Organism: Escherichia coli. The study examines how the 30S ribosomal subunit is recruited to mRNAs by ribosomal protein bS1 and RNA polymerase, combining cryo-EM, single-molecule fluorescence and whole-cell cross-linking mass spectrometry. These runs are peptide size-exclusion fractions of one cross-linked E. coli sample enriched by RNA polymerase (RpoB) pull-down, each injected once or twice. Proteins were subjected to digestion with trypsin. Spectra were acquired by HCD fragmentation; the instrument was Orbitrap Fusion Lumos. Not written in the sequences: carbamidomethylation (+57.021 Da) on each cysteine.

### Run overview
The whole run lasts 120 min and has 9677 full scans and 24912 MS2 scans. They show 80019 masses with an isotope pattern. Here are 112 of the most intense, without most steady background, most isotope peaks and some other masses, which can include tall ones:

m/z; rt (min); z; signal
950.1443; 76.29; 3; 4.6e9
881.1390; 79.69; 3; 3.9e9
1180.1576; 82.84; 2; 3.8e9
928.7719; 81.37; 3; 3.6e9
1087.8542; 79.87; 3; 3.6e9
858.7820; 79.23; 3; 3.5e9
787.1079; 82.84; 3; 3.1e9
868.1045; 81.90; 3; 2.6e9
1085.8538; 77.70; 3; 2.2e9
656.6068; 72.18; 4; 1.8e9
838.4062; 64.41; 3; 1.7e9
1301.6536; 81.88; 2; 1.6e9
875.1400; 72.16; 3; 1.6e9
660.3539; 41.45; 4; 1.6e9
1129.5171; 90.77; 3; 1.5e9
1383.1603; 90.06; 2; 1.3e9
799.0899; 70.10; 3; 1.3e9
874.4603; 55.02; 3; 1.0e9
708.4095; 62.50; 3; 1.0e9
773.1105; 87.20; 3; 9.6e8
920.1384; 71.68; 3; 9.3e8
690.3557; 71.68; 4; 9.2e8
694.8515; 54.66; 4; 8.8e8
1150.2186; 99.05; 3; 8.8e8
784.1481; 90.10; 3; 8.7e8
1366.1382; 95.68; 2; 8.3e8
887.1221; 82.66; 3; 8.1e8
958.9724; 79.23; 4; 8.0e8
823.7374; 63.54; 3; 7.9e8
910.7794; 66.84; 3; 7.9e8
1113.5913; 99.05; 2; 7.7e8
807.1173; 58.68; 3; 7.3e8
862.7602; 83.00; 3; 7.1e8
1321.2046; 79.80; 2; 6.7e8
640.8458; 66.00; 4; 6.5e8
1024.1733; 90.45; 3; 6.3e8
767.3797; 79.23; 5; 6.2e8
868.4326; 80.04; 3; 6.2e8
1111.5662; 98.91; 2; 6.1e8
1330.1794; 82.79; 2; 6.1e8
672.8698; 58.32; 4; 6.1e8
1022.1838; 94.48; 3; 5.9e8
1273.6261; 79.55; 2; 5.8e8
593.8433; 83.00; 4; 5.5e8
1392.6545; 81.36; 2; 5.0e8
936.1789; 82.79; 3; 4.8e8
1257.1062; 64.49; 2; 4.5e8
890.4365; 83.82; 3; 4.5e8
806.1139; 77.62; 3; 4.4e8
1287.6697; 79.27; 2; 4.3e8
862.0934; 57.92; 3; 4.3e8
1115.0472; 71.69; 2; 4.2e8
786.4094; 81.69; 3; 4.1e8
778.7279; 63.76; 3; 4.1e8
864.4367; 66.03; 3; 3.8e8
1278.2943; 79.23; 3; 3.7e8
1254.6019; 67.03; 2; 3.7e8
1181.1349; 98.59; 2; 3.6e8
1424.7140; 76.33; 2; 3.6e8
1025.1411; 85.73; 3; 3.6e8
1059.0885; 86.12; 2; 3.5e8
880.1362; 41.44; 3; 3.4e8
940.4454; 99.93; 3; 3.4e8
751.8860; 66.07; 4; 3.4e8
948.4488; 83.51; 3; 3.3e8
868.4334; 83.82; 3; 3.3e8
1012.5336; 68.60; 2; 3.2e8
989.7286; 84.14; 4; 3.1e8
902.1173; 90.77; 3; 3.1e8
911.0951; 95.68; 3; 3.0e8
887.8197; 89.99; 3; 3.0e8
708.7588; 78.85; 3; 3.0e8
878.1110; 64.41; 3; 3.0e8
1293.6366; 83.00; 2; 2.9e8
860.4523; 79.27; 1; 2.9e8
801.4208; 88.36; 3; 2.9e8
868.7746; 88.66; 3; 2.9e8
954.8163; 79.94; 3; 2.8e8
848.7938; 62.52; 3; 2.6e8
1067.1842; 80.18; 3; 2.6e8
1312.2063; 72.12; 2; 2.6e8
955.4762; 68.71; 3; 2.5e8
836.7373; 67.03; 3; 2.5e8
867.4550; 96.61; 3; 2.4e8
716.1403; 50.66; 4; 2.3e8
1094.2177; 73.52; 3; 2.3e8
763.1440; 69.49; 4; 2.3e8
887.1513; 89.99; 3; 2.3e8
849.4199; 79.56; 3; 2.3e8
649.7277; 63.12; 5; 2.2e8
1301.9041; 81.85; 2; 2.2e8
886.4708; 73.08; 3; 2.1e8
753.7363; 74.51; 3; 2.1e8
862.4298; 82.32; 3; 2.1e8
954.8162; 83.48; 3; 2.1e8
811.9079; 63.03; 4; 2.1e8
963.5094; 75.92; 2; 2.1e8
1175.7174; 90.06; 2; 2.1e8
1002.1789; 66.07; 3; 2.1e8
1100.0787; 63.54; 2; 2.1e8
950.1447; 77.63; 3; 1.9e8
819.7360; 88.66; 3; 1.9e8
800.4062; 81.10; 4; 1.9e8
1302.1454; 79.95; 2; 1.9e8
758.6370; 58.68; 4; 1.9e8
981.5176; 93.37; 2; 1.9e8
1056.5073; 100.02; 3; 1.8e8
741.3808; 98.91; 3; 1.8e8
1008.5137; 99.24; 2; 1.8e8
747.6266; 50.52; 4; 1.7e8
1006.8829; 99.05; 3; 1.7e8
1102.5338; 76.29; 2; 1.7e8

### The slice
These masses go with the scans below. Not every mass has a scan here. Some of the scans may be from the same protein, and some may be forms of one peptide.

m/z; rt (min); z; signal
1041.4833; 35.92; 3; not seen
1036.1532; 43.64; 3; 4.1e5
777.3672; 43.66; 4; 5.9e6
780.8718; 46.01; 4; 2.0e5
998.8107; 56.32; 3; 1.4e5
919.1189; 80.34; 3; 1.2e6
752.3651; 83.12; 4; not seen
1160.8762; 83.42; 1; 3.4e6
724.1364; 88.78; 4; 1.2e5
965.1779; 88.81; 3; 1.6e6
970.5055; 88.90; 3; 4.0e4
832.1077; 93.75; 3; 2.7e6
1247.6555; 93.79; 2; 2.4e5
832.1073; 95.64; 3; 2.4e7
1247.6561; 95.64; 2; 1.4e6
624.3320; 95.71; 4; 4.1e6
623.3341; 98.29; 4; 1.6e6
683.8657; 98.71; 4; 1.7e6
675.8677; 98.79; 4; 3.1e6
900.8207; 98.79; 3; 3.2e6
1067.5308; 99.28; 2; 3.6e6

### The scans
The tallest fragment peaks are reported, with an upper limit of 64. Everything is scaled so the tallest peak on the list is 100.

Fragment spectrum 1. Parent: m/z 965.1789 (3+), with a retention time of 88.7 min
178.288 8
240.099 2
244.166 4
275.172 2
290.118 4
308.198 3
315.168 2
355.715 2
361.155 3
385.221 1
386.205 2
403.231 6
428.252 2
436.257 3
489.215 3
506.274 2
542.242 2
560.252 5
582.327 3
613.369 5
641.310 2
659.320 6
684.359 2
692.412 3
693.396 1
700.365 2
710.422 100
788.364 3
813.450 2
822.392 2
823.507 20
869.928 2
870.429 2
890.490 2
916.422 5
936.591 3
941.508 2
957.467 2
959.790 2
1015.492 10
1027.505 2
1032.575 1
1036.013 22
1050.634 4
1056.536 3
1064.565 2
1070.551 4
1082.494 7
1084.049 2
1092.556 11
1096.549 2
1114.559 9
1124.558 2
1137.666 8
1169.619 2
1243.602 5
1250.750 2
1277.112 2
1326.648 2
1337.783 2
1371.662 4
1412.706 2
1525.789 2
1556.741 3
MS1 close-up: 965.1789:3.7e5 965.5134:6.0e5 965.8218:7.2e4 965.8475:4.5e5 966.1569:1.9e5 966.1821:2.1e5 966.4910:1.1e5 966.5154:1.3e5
Rank 1: SMAAQAVEQVVEQGQSLSNILPPLQQK, firm
Source protein: Ribosomal RNA small subunit methyltransferase B (rsmB, Q8XEE5)
Matched peaks: 710.422 [y6]; 823.507 [y7]; 1015.492 [b10]; 1114.559 [b11]; 1137.666 [y10]; 659.320 [b7]; 403.231 [y3]; 916.422 [b9]; 560.252 [b6]; 1243.602 [b12]; 613.369 [y5]; 1050.634 [y9]; 1371.662 [b13]; 290.118 [b3]; 1556.741 [b15]; 308.198 [internal LPP]; 936.591 [y8]; 788.364 [b8]; 361.155 [b4]; 489.215 [b5]; 436.257 [internal PPLQ]; 275.172 [y2]; 641.310 [b7-H2O]; 1337.783 [y12]; 542.242 [b6-H2O]; 315.168 [internal LSN]; 428.252 [internal LSNI]; 1250.750 [y11]; 355.715 [y6(2+)]; 386.205 [y3-NH3]; 890.490 [y16(2+)]; 1096.549 [b11-H2O]; 693.396 [y6-NH3]; 385.221 [y3-H2O]

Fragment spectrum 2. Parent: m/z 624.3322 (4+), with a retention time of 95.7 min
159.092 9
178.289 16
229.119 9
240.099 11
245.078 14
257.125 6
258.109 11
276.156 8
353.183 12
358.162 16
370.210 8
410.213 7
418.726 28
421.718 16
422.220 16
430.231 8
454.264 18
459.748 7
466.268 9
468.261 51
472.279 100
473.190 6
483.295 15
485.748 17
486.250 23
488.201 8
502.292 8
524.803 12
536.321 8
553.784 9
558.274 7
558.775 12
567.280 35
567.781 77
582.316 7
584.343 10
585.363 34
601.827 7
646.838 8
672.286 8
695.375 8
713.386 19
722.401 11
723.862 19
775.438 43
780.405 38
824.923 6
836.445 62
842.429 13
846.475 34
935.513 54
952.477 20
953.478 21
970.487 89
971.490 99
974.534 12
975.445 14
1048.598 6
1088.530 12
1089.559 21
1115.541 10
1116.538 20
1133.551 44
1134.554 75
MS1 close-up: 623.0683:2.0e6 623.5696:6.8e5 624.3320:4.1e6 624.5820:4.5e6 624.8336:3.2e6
Rank 1: AIHTLWNVLDELDQAW(+3.99)LPVEK, good
Source protein: 2,3-bisphosphoglycerate-dependent phosphoglycerate mutase (gpmA, P62709)
Matched peaks: 472.279 [y4]; 971.490 [y16-NH3(2+)]; 836.445 [b7]; 935.513 [b8]; 468.261 [b8(2+)]; 775.438 [y6]; 780.405 [y13(2+)]; 846.475 [y7]; 585.363 [y5]; 418.726 [b7(2+)]; 1089.559 [y9]; 723.862 [y12(2+)]; 454.264 [y4-H2O]; 358.162 [internal LDE]; 245.078 [internal DE]; 524.803 [b9(2+)]; 974.534 [y8]; 722.401 [b6]; 159.092 [immonium W]; 229.119 [internal LD]; 276.156 [y2]; 646.838 [b11(2+)]; 536.321 [b5]; 459.748 [b8-NH3(2+)]; 582.316 [b10(2+)]; 410.213 [b7-NH3(2+)]; 601.827 [y10(2+)]; 473.190 [internal DELD]; 824.923 [b14(2+)]; 1048.598 [b9]

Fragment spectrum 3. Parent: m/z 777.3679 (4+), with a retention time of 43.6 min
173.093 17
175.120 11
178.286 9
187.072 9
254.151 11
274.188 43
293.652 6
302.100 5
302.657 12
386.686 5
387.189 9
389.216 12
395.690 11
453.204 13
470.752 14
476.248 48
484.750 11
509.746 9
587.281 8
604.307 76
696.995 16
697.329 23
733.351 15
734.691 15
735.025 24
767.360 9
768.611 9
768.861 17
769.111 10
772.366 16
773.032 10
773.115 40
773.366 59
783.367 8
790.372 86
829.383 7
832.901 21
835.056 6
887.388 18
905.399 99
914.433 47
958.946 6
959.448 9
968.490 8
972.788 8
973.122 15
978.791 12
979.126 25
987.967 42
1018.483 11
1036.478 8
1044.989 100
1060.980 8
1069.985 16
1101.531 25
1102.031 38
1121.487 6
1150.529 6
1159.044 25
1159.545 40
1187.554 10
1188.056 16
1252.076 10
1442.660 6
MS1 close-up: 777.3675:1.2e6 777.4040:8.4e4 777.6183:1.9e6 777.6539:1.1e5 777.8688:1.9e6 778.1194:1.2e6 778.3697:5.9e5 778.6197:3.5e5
Rank 1: ATVDKPCPVNMTNHVYFNLDGEQSDVR, firm
Source protein: Aldose 1-epimerase (galM, P0A9C3)
Matched peaks: 1044.989 [b18(2+)]; 905.399 [y8]; 790.372 [y7]; 604.307 [y5]; 773.366 [precursor-NH3(4+) isotope]; 476.248 [y4]; 914.433 [b16(2+)]; 274.188 [y2]; 987.967 [b17(2+)]; 773.115 [precursor-NH3(4+)]; 1159.545 [b20(2+) isotope]; 1102.031 [b19(2+) isotope]; 979.126 [y25(3+) isotope]; 1101.531 [b19(2+)]; 1159.044 [b20(2+)]; 735.025 [b19(3+) isotope]; 697.329 [b18(3+) isotope]; 832.901 [b15(2+)]; 887.388 [y8-H2O]; 173.093 [b2]; 1188.056 [b21(2+) isotope]; 772.366 [b7]; 1069.985 [y18(2+)]; 696.995 [b18(3+)]; 734.691 [b19(3+)]; 733.351 [y6]; 453.204 [y8(2+)]; 978.791 [y25(3+)]; 389.216 [y3]; 302.657 [y5(2+)]; 1018.483 [y9]; 254.151 [b3-H2O]; 395.690 [y7(2+)]; 484.750 [b9(2+)]; 175.120 [y1]; 1187.554 [b21(2+)]; 1252.076 [b22(2+)]; 773.032 [b20(3+)]; 187.072 [internal GE]; 509.746 [y9(2+)]; 387.189 [b4]; 587.281 [y5-NH3]; 1036.478 [b18-NH3(2+)]; 783.367 [b14(2+)]; 968.490 [b9]; 1060.980 [y18-H2O(2+)]; 293.652 [y5-H2O(2+)]; 1150.529 [b20-NH3(2+)]; 835.056 [b22(3+)]; 1442.660 [y12]; 386.686 [b7(2+)]; 302.100 [internal DGE]

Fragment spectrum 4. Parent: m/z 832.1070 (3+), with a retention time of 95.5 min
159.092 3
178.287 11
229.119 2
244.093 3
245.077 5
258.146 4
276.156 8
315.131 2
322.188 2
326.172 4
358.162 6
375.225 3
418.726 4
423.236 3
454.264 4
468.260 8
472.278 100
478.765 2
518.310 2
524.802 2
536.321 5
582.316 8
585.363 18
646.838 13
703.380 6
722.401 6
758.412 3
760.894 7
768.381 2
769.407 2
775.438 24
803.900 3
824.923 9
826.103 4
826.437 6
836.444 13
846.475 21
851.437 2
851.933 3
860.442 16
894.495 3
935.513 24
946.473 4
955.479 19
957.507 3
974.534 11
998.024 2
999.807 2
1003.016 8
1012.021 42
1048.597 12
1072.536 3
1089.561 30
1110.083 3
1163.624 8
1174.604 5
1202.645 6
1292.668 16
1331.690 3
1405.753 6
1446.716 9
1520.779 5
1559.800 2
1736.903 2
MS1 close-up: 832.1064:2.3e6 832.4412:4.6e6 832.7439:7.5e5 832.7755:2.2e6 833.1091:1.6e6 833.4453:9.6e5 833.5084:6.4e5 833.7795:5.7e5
The same neutral mass as scan 2, at another charge and at about the same time. The peaks in common include scan 2's b14(2+), y2, y4, y5, y6, y7, y8 and y9.
Rank 1: AIHTLWNVLDELDQAW(+3.99)LPVEK, good
Source protein: 2,3-bisphosphoglycerate-dependent phosphoglycerate mutase (gpmA, P62709)
Matched peaks: 472.278 [y4]; 1012.021 [b17(2+)]; 1089.561 [y9]; 935.513 [b8]; 775.438 [y6]; 846.475 [y7]; 955.479 [b16(2+)]; 585.363 [y5]; 860.442 [b15(2+)]; 1292.668 [b11]; 836.444 [b7]; 646.838 [b11(2+)]; 1048.597 [b9]; 974.534 [y8]; 1446.716 [y12]; 824.923 [b14(2+)]; 1163.624 [b10]; 1003.016 [b17-H2O(2+)]; 582.316 [b10(2+)]; 276.156 [y2]; 468.260 [b8(2+)]; 760.894 [b13(2+)]; 1202.645 [y10]; 826.437 [precursor-NH3(3+)]; 703.380 [b12(2+)]; 358.162 [internal LDE]; 1405.753 [b12]; 722.401 [b6]; 1174.604 [b20(2+)]; 1520.779 [b13]; 245.077 [internal DE]; 536.321 [b5]; 258.146 [y2-H2O]; 326.172 [internal PVE]; 454.264 [y4-H2O]; 418.726 [b7(2+)]; 946.473 [b16-H2O(2+)]; 826.103 [precursor-H2O(3+)]; 1331.690 [y11]; 1072.536 [y9-NH3]; 957.507 [y8-NH3]; 375.225 [y3]; 758.412 [y6-NH3]; 159.092 [immonium W]; 1110.083 [b19(2+)]; 244.093 [internal DQ]; 851.933 [b15-NH3(2+)]; 423.236 [b4]; 524.802 [b9(2+)]; 1559.800 [y13]; 851.437 [b15-H2O(2+)]; 229.119 [internal LD]; 518.310 [b5-H2O]; 322.188 [b3]; 315.131 [internal DQA]; 478.765 [y8-H2O(2+)]

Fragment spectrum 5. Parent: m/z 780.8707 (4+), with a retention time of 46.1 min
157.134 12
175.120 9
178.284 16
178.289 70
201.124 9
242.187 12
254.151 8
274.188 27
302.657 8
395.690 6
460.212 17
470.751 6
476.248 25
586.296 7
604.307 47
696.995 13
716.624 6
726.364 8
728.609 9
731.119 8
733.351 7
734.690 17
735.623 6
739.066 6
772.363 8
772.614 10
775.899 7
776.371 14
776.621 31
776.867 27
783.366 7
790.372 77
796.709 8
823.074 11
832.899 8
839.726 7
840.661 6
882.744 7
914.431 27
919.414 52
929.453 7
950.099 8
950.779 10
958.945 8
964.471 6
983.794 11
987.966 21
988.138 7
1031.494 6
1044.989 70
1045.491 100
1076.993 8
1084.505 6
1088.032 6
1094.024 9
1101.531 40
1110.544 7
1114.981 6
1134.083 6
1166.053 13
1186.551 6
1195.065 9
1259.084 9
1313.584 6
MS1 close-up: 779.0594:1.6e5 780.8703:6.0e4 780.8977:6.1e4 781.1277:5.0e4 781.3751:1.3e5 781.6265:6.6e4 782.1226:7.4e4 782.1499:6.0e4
Rank 1: unidentified

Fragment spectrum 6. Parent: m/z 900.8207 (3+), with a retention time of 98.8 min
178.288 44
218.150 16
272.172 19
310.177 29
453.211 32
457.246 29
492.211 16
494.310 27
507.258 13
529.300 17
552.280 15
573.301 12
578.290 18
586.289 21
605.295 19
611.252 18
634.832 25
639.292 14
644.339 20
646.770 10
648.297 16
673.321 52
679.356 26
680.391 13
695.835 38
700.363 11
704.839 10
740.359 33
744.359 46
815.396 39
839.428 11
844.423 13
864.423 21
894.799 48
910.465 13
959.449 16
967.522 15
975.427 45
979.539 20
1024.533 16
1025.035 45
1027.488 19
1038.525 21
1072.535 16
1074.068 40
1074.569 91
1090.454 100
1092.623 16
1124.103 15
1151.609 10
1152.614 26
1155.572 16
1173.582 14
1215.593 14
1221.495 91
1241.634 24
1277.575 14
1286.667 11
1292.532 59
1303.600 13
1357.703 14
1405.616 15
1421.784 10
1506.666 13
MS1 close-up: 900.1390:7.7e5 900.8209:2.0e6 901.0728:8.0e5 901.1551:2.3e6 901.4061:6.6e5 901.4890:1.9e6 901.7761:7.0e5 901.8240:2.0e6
Rank 1: DRDIPELAQLQSEILDAIWPHLK, good
Source protein: Ribosomal RNA small subunit methyltransferase B (rsmB, Q8XEE5)
Matched peaks: 494.310 [y4]; 1038.525 [b9]; 979.539 [y8]; 1092.623 [y9]; 680.391 [y5]; 910.465 [b8]; 839.428 [b7]; 1151.609 [b10]; 1421.784 [y12]

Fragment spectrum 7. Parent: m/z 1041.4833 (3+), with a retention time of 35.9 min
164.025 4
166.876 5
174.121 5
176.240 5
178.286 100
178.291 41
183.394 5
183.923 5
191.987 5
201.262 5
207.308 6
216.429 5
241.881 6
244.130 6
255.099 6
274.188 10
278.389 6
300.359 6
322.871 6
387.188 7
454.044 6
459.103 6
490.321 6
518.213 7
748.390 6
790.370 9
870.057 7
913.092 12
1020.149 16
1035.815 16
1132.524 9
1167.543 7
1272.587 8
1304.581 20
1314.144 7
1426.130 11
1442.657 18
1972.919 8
Relative to scan 3, the neutral mass is about 15.99 Da heavier. Shared peaks include scan 3's b4, y2, y7 and y12.
Rank 1: ATVDKPCPVNM(+15.99)TNHVYFNLDGEQSDVR, good
Source protein: Aldose 1-epimerase (galM, P0A9C3)
Matched peaks: 1304.581 [y22(2+)]; 1442.657 [y12]; 1035.815 [precursor-NH3(3+)]; 1020.149 [precursor-CH4SO(3+)]; 274.188 [y2]; 790.370 [y7]; 1132.524 [y10]; 1972.919 [b17-H2O]; 1272.587 [y22-CH4SO(2+)]; 387.188 [b4]

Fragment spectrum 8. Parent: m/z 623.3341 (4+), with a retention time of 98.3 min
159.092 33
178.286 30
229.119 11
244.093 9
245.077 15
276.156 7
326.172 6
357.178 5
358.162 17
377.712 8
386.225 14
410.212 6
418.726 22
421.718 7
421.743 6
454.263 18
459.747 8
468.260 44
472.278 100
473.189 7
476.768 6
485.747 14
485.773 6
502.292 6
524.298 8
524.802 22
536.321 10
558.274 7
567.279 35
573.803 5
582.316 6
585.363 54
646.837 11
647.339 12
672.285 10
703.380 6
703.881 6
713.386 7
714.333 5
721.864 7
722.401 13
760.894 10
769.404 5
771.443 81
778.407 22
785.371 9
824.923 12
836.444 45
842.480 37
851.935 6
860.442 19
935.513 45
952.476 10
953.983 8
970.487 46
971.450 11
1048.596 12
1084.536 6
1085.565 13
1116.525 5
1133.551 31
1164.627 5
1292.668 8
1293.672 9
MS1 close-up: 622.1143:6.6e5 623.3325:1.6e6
Compared with scan 4, the neutral mass is about 3.99 Da lighter. Shared peaks include that scan's b11(2+), b12(2+), b13(2+), b14(2+), b15(2+), y2, y4 and y5. Moved by the same mass: scan 4's y6 to 771.443, y7 to 842.480, y9 to 1085.565.
Rank 1: AIHTLWNVLDELDQAWLPVEK, firm
Source protein: 2,3-bisphosphoglycerate-dependent phosphoglycerate mutase (gpmA, P62709)
Matched peaks: 472.278 [y4]; 771.443 [y6]; 585.363 [y5]; 935.513 [b8]; 836.444 [b7]; 468.260 [b8(2+)]; 842.480 [y7]; 159.092 [immonium W]; 778.407 [y13(2+)]; 418.726 [b7(2+)]; 524.802 [b9(2+)]; 860.442 [b15(2+)]; 454.263 [y4-H2O]; 358.162 [internal LDE]; 245.077 [internal DE]; 386.225 [y6(2+)]; 1085.565 [y9]; 722.401 [b6]; 824.923 [b14(2+)]; 647.339 [b11(2+) isotope]; 1048.596 [b9]; 229.119 [internal LD]; 646.837 [b11(2+)]; 536.321 [b5]; 760.894 [b13(2+)]; 244.093 [internal DQ]; 1293.672 [b11 isotope]; 377.712 [y6-NH3(2+)]; 1292.668 [b11]; 459.747 [b8-NH3(2+)]; 276.156 [y2]; 721.864 [y12(2+)]; 473.189 [internal DELD]; 703.881 [b12(2+) isotope]; 851.935 [b15-NH3(2+)]; 703.380 [b12(2+)]; 582.316 [b10(2+)]; 410.212 [b7-NH3(2+)]; 485.773 [y8(2+)]; 326.172 [internal PVE]; 421.743 [y7(2+)]; 476.768 [y8-H2O(2+)]; 357.178 [internal LDQ]; 769.404 [y19(3+)]; 573.803 [b10-NH3(2+)]

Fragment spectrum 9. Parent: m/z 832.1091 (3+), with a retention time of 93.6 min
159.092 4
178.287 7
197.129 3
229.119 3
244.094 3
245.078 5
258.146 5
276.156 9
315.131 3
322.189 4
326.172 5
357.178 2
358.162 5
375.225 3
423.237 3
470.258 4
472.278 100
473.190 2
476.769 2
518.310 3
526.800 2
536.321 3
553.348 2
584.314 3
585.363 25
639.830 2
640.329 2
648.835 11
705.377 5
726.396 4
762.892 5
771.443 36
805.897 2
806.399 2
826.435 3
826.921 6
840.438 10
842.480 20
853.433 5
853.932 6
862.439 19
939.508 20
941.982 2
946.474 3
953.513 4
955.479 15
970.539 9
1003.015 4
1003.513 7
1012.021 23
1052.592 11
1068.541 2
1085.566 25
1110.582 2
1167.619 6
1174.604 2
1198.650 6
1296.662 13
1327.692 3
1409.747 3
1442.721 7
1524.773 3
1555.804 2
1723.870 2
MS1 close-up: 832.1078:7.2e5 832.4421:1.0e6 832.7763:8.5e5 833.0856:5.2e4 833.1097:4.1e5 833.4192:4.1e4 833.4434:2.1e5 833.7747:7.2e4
Same neutral mass as scan 2, at another charge, but 2 min earlier. A modification may sit on another residue here, which would move the fragments between the two sites. The peaks in common include that scan's b5, y2, y4 and y5.
Rank 1: AIHTLW(+3.99)NVLDELDQAWLPVEK, good
Source protein: 2,3-bisphosphoglycerate-dependent phosphoglycerate mutase (gpmA, P62709)
Matched peaks: 472.278 [y4]; 771.443 [y6]; 585.363 [y5]; 1085.566 [y9]; 1012.021 [b17(2+)]; 939.508 [b8]; 842.480 [y7]; 862.439 [b15(2+)]; 955.479 [b16(2+)]; 1296.662 [b11]; 648.835 [b11(2+)]; 1052.592 [b9]; 840.438 [b7]; 276.156 [y2]; 970.539 [y8]; 1442.721 [y12]; 1003.513 [b17-NH3(2+)]; 1167.619 [b10]; 853.932 [b15-NH3(2+)]; 826.921 [b14(2+)]; 1198.650 [y10]; 326.172 [internal PVE]; 245.078 [internal DE]; 258.146 [y2-H2O]; 358.162 [internal LDE]; 762.892 [b13(2+)]; 705.377 [b12(2+)]; 853.433 [b15-H2O(2+)]; 470.258 [b8(2+)]; 953.513 [y8-NH3]; 726.396 [b6]; 1003.015 [b17-H2O(2+)]; 159.092 [immonium W]; 322.189 [b3]; 826.435 [precursor-NH3(3+)]; 1409.747 [b12]; 1524.773 [b13]; 244.094 [internal DQ]; 946.474 [b16-H2O(2+)]; 423.237 [b4]; 229.119 [internal LD]; 536.321 [b5]; 518.310 [b5-H2O]; 197.129 [internal PV]; 584.314 [b10(2+)]; 1327.692 [y11]; 315.131 [internal DQA]; 375.225 [y3]; 526.800 [b9(2+)]; 1174.604 [b20(2+)]; 1068.541 [y9-NH3]; 1723.870 [b15]; 640.329 [b11-H2O(2+) isotope]; 639.830 [b11-H2O(2+)]; 473.190 [internal DELD]; 1555.804 [y13]; 357.178 [internal LDQ]; 476.769 [y8-H2O(2+)]

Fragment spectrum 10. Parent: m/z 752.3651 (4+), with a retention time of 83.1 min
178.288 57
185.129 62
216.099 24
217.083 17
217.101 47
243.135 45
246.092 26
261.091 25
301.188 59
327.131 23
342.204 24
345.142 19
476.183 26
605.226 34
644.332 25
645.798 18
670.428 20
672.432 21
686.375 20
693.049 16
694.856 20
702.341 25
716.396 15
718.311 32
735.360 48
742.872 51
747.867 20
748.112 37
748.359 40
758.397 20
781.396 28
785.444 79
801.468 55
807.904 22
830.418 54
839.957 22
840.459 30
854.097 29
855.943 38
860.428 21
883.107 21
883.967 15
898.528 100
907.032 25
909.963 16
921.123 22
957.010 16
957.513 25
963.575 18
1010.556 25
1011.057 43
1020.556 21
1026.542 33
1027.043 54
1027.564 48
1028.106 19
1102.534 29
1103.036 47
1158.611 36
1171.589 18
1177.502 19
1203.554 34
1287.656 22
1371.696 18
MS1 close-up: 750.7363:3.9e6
Rank 1: MNNSAFTFQTLHPDTIMDALFEHGIR, good
Source protein: Stress response kinase A (srkA, P0C0K3)
Matched peaks: 830.418 [y21(3+)]; 748.359 [precursor-NH3(4+) isotope]; 748.112 [precursor-NH3(4+)]; 854.097 [y22(3+)]; 781.396 [y20(3+)]; 246.092 [b2]; 807.904 [y14(2+)]; 921.123 [y24(3+)]; 883.107 [y23(3+)]; 758.397 [y6]; 747.867 [precursor-H2O(4+)]; 1171.589 [y20(2+)]

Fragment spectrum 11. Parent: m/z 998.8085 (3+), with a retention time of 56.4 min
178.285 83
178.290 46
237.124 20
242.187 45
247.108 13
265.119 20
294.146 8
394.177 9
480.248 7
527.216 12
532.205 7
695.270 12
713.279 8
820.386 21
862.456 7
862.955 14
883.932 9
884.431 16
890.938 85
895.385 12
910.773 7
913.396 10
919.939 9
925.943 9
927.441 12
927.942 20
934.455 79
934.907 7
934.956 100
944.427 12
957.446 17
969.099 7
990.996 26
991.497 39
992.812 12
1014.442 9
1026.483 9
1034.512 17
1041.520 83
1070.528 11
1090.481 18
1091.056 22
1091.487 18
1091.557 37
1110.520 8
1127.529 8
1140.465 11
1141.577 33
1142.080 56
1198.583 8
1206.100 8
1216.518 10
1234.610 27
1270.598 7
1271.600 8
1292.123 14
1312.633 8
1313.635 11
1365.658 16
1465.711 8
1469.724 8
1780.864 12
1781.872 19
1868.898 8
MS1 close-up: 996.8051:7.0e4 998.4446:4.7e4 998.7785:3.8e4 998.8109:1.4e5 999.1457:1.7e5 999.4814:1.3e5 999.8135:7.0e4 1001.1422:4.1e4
Rank 1: unknown

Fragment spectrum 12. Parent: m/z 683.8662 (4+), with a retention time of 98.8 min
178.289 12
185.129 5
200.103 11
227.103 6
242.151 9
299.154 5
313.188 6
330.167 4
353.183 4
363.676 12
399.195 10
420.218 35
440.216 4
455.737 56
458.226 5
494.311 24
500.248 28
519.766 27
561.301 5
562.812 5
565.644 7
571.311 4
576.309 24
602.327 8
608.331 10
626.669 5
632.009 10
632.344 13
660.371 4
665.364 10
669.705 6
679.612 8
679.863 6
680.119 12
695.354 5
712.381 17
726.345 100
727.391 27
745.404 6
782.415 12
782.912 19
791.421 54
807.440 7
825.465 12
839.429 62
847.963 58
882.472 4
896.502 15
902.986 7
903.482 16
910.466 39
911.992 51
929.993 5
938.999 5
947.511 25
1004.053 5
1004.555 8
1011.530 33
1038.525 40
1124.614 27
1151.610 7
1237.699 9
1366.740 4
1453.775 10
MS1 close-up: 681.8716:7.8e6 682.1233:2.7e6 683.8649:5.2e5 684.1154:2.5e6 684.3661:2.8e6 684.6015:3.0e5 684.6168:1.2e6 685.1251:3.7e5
Compared with scan 6, this peptide measures about 32.00 Da heavier. Shared peaks include that scan's b7, b8, b9, b10 and y4. Moved by the same mass: scan 6's y5 to 712.381, y8 to 1011.530, y9 to 1124.614, y12 to 1453.775.
Rank 1: DRDIPELAQLQSEILDAIW(+31.99)PHLK, good
Source protein: Ribosomal RNA small subunit methyltransferase B (rsmB, Q8XEE5)
Matched peaks: 726.345 [b6]; 839.429 [b7]; 847.963 [y14(2+)]; 455.737 [b8(2+)]; 791.421 [y13(2+)]; 911.992 [y15(2+)]; 1038.525 [b9]; 910.466 [b8]; 420.218 [b7(2+)]; 1011.530 [y8]; 500.248 [b4]; 1124.614 [y9]; 519.766 [b9(2+)]; 727.391 [y12(2+)]; 947.511 [y16(2+)]; 576.309 [b10(2+)]; 494.311 [y4]; 782.912 [y13-NH3(2+)]; 712.381 [y5]; 903.482 [y15-NH3(2+)]; 896.502 [y7]; 632.344 [y16(3+) isotope]; 363.676 [b6(2+)]; 782.415 [y13-H2O(2+)]; 825.465 [y6]; 680.119 [precursor-NH3(4+) 2nd isotope]; 200.103 [internal AQ]; 1453.775 [y12]; 608.331 [y15(3+)]; 632.009 [y16(3+)]; 1237.699 [y10]; 242.151 [internal QL]; 1004.555 [y17(2+) isotope]; 679.612 [precursor-NH3(4+)]; 902.986 [y15-H2O(2+)]; 565.644 [y14(3+)]; 1151.610 [b10]; 679.863 [precursor-NH3(4+) isotope]; 669.705 [y17(3+)]; 313.188 [internal LAQ]; 227.103 [internal PE]; 299.154 [b5(2+)]; 1004.053 [y17(2+)]; 938.999 [y16-NH3(2+)]; 562.812 [y9(2+)]; 185.129 [internal LA]; 458.226 [internal LQSE]; 695.354 [y5-NH3]; 1366.740 [y11]; 882.472 [a8]; 330.167 [internal SEI]

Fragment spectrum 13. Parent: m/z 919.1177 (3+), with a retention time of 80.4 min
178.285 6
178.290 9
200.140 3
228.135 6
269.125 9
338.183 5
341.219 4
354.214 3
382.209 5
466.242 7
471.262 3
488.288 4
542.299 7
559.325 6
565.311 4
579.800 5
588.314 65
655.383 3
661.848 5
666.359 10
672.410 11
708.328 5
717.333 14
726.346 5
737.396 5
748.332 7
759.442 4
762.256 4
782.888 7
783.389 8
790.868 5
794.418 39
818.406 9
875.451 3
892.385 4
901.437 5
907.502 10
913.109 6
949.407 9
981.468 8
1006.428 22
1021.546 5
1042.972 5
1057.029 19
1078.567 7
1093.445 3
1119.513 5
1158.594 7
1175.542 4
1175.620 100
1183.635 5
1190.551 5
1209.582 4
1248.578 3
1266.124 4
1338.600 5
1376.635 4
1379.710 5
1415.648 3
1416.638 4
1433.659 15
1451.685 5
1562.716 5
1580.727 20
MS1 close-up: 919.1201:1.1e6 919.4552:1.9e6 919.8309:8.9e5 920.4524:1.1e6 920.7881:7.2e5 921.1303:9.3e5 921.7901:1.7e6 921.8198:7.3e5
Rank 1: QVLFALSSDDGDQGFPGNLGATVQYR, firm
Source protein: Aldose 1-epimerase (galM, P0A9C3)
Matched peaks: 1175.620 [y11]; 588.314 [y11(2+)]; 794.418 [y7]; 1580.727 [b15]; 1433.659 [b14]; 672.410 [b6]; 666.359 [y5]; 907.502 [y8]; 269.125 [internal PGN]; 542.299 [b5-NH3]; 466.242 [y3]; 1078.567 [y10]; 1158.594 [y11-NH3]; 559.325 [b5]; 913.109 [precursor-H2O(3+)]; 228.135 [b2]; 1379.710 [y13]; 1562.716 [b15-H2O]; 661.848 [y12(2+)]; 737.396 [y6]; 579.800 [y11-NH3(2+)]; 1021.546 [y9]; 382.209 [internal PGNL]; 338.183 [y2]; 341.219 [b3]; 565.311 [y4]; 1376.635 [b13]; 488.288 [b4]; 1416.638 [b14-NH3]; 759.442 [b7]; 471.262 [b4-NH3]; 1248.578 [b12]; 1415.648 [b14-H2O]; 200.140 [a2]; 655.383 [b6-NH3]

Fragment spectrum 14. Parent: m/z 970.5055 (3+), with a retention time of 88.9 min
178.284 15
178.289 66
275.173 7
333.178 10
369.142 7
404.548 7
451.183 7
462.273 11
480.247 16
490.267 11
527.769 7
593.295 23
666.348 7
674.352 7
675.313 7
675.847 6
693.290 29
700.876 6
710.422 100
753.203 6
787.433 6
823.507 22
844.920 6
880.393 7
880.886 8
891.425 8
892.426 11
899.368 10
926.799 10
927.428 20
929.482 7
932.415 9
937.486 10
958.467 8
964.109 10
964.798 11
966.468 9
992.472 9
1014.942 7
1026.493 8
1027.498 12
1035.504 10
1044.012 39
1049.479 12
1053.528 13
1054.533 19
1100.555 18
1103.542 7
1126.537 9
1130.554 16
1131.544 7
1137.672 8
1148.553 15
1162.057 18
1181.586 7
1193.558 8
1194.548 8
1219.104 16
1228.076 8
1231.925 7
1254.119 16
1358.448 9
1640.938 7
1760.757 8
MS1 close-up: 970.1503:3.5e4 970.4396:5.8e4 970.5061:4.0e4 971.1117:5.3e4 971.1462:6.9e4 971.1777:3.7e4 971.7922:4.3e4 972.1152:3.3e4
Relative to scan 1, this peptide measures about 15.98 Da heavier. Recurring here: scan 1's y2, y6, y7 and y10. Moved by the same mass: scan 1's b7 to 675.313, b9 to 932.415, b11 to 1130.554.
Rank 1: SM(+15.99)AAQAVEQVVEQGQSLSNILPPLQQK, good
Source protein: Ribosomal RNA small subunit methyltransferase B (rsmB, Q8XEE5)
Matched peaks: 710.422 [y6]; 823.507 [y7]; 1130.554 [b11]; 932.415 [b9]; 1137.672 [y10]; 275.173 [y2]; 675.313 [b7]

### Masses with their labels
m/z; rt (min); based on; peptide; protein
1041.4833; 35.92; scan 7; ATVDKPCPVNM(+15.99)TNHVYFNLDGEQSDVR; galM
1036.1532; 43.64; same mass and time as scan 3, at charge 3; ATVDKPCPVNMTNHVYFNLDGEQSDVR; galM
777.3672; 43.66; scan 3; ATVDKPCPVNMTNHVYFNLDGEQSDVR; galM
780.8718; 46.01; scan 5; unknown; -
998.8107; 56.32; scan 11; unknown; -
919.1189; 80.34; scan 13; QVLFALSSDDGDQGFPGNLGATVQYR; galM
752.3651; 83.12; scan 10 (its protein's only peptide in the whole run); MNNSAFTFQTLHPDTIMDALFEHGIR; srkA (rests on one peptide)
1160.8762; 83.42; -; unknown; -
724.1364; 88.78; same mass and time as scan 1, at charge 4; SMAAQAVEQVVEQGQSLSNILPPLQQK; rsmB
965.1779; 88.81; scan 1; SMAAQAVEQVVEQGQSLSNILPPLQQK; rsmB
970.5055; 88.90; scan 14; SM(+15.99)AAQAVEQVVEQGQSLSNILPPLQQK; rsmB
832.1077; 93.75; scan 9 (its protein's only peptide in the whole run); AIHTLW(+3.99)NVLDELDQAWLPVEK; gpmA (rests on one peptide)
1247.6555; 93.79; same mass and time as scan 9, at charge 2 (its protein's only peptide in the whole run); AIHTLW(+3.99)NVLDELDQAWLPVEK; gpmA (rests on one peptide)
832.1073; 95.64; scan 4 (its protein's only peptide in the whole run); AIHTLWNVLDELDQAW(+3.99)LPVEK; gpmA (rests on one peptide)
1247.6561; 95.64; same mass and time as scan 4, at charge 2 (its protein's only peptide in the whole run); AIHTLWNVLDELDQAW(+3.99)LPVEK; gpmA (rests on one peptide)
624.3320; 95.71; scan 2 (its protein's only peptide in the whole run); AIHTLWNVLDELDQAW(+3.99)LPVEK; gpmA (rests on one peptide)
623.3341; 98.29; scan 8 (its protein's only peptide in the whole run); AIHTLWNVLDELDQAWLPVEK; gpmA (rests on one peptide)
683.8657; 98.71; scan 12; DRDIPELAQLQSEILDAIW(+31.99)PHLK; rsmB
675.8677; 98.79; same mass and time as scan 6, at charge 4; DRDIPELAQLQSEILDAIWPHLK; rsmB
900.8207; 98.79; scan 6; DRDIPELAQLQSEILDAIWPHLK; rsmB
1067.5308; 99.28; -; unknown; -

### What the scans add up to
- Scans 1, 6, 12 and 14: 2 peptides of Ribosomal RNA small subunit methyltransferase B (rsmB, Q8XEE5). These scans cover residues 9-35 and 343-365 of its 429 residues.
- Scans 3, 7 and 13: 2 peptides of Aldose 1-epimerase (galM, P0A9C3). These scans cover residues 124-149 and 162-188 of its 346 residues.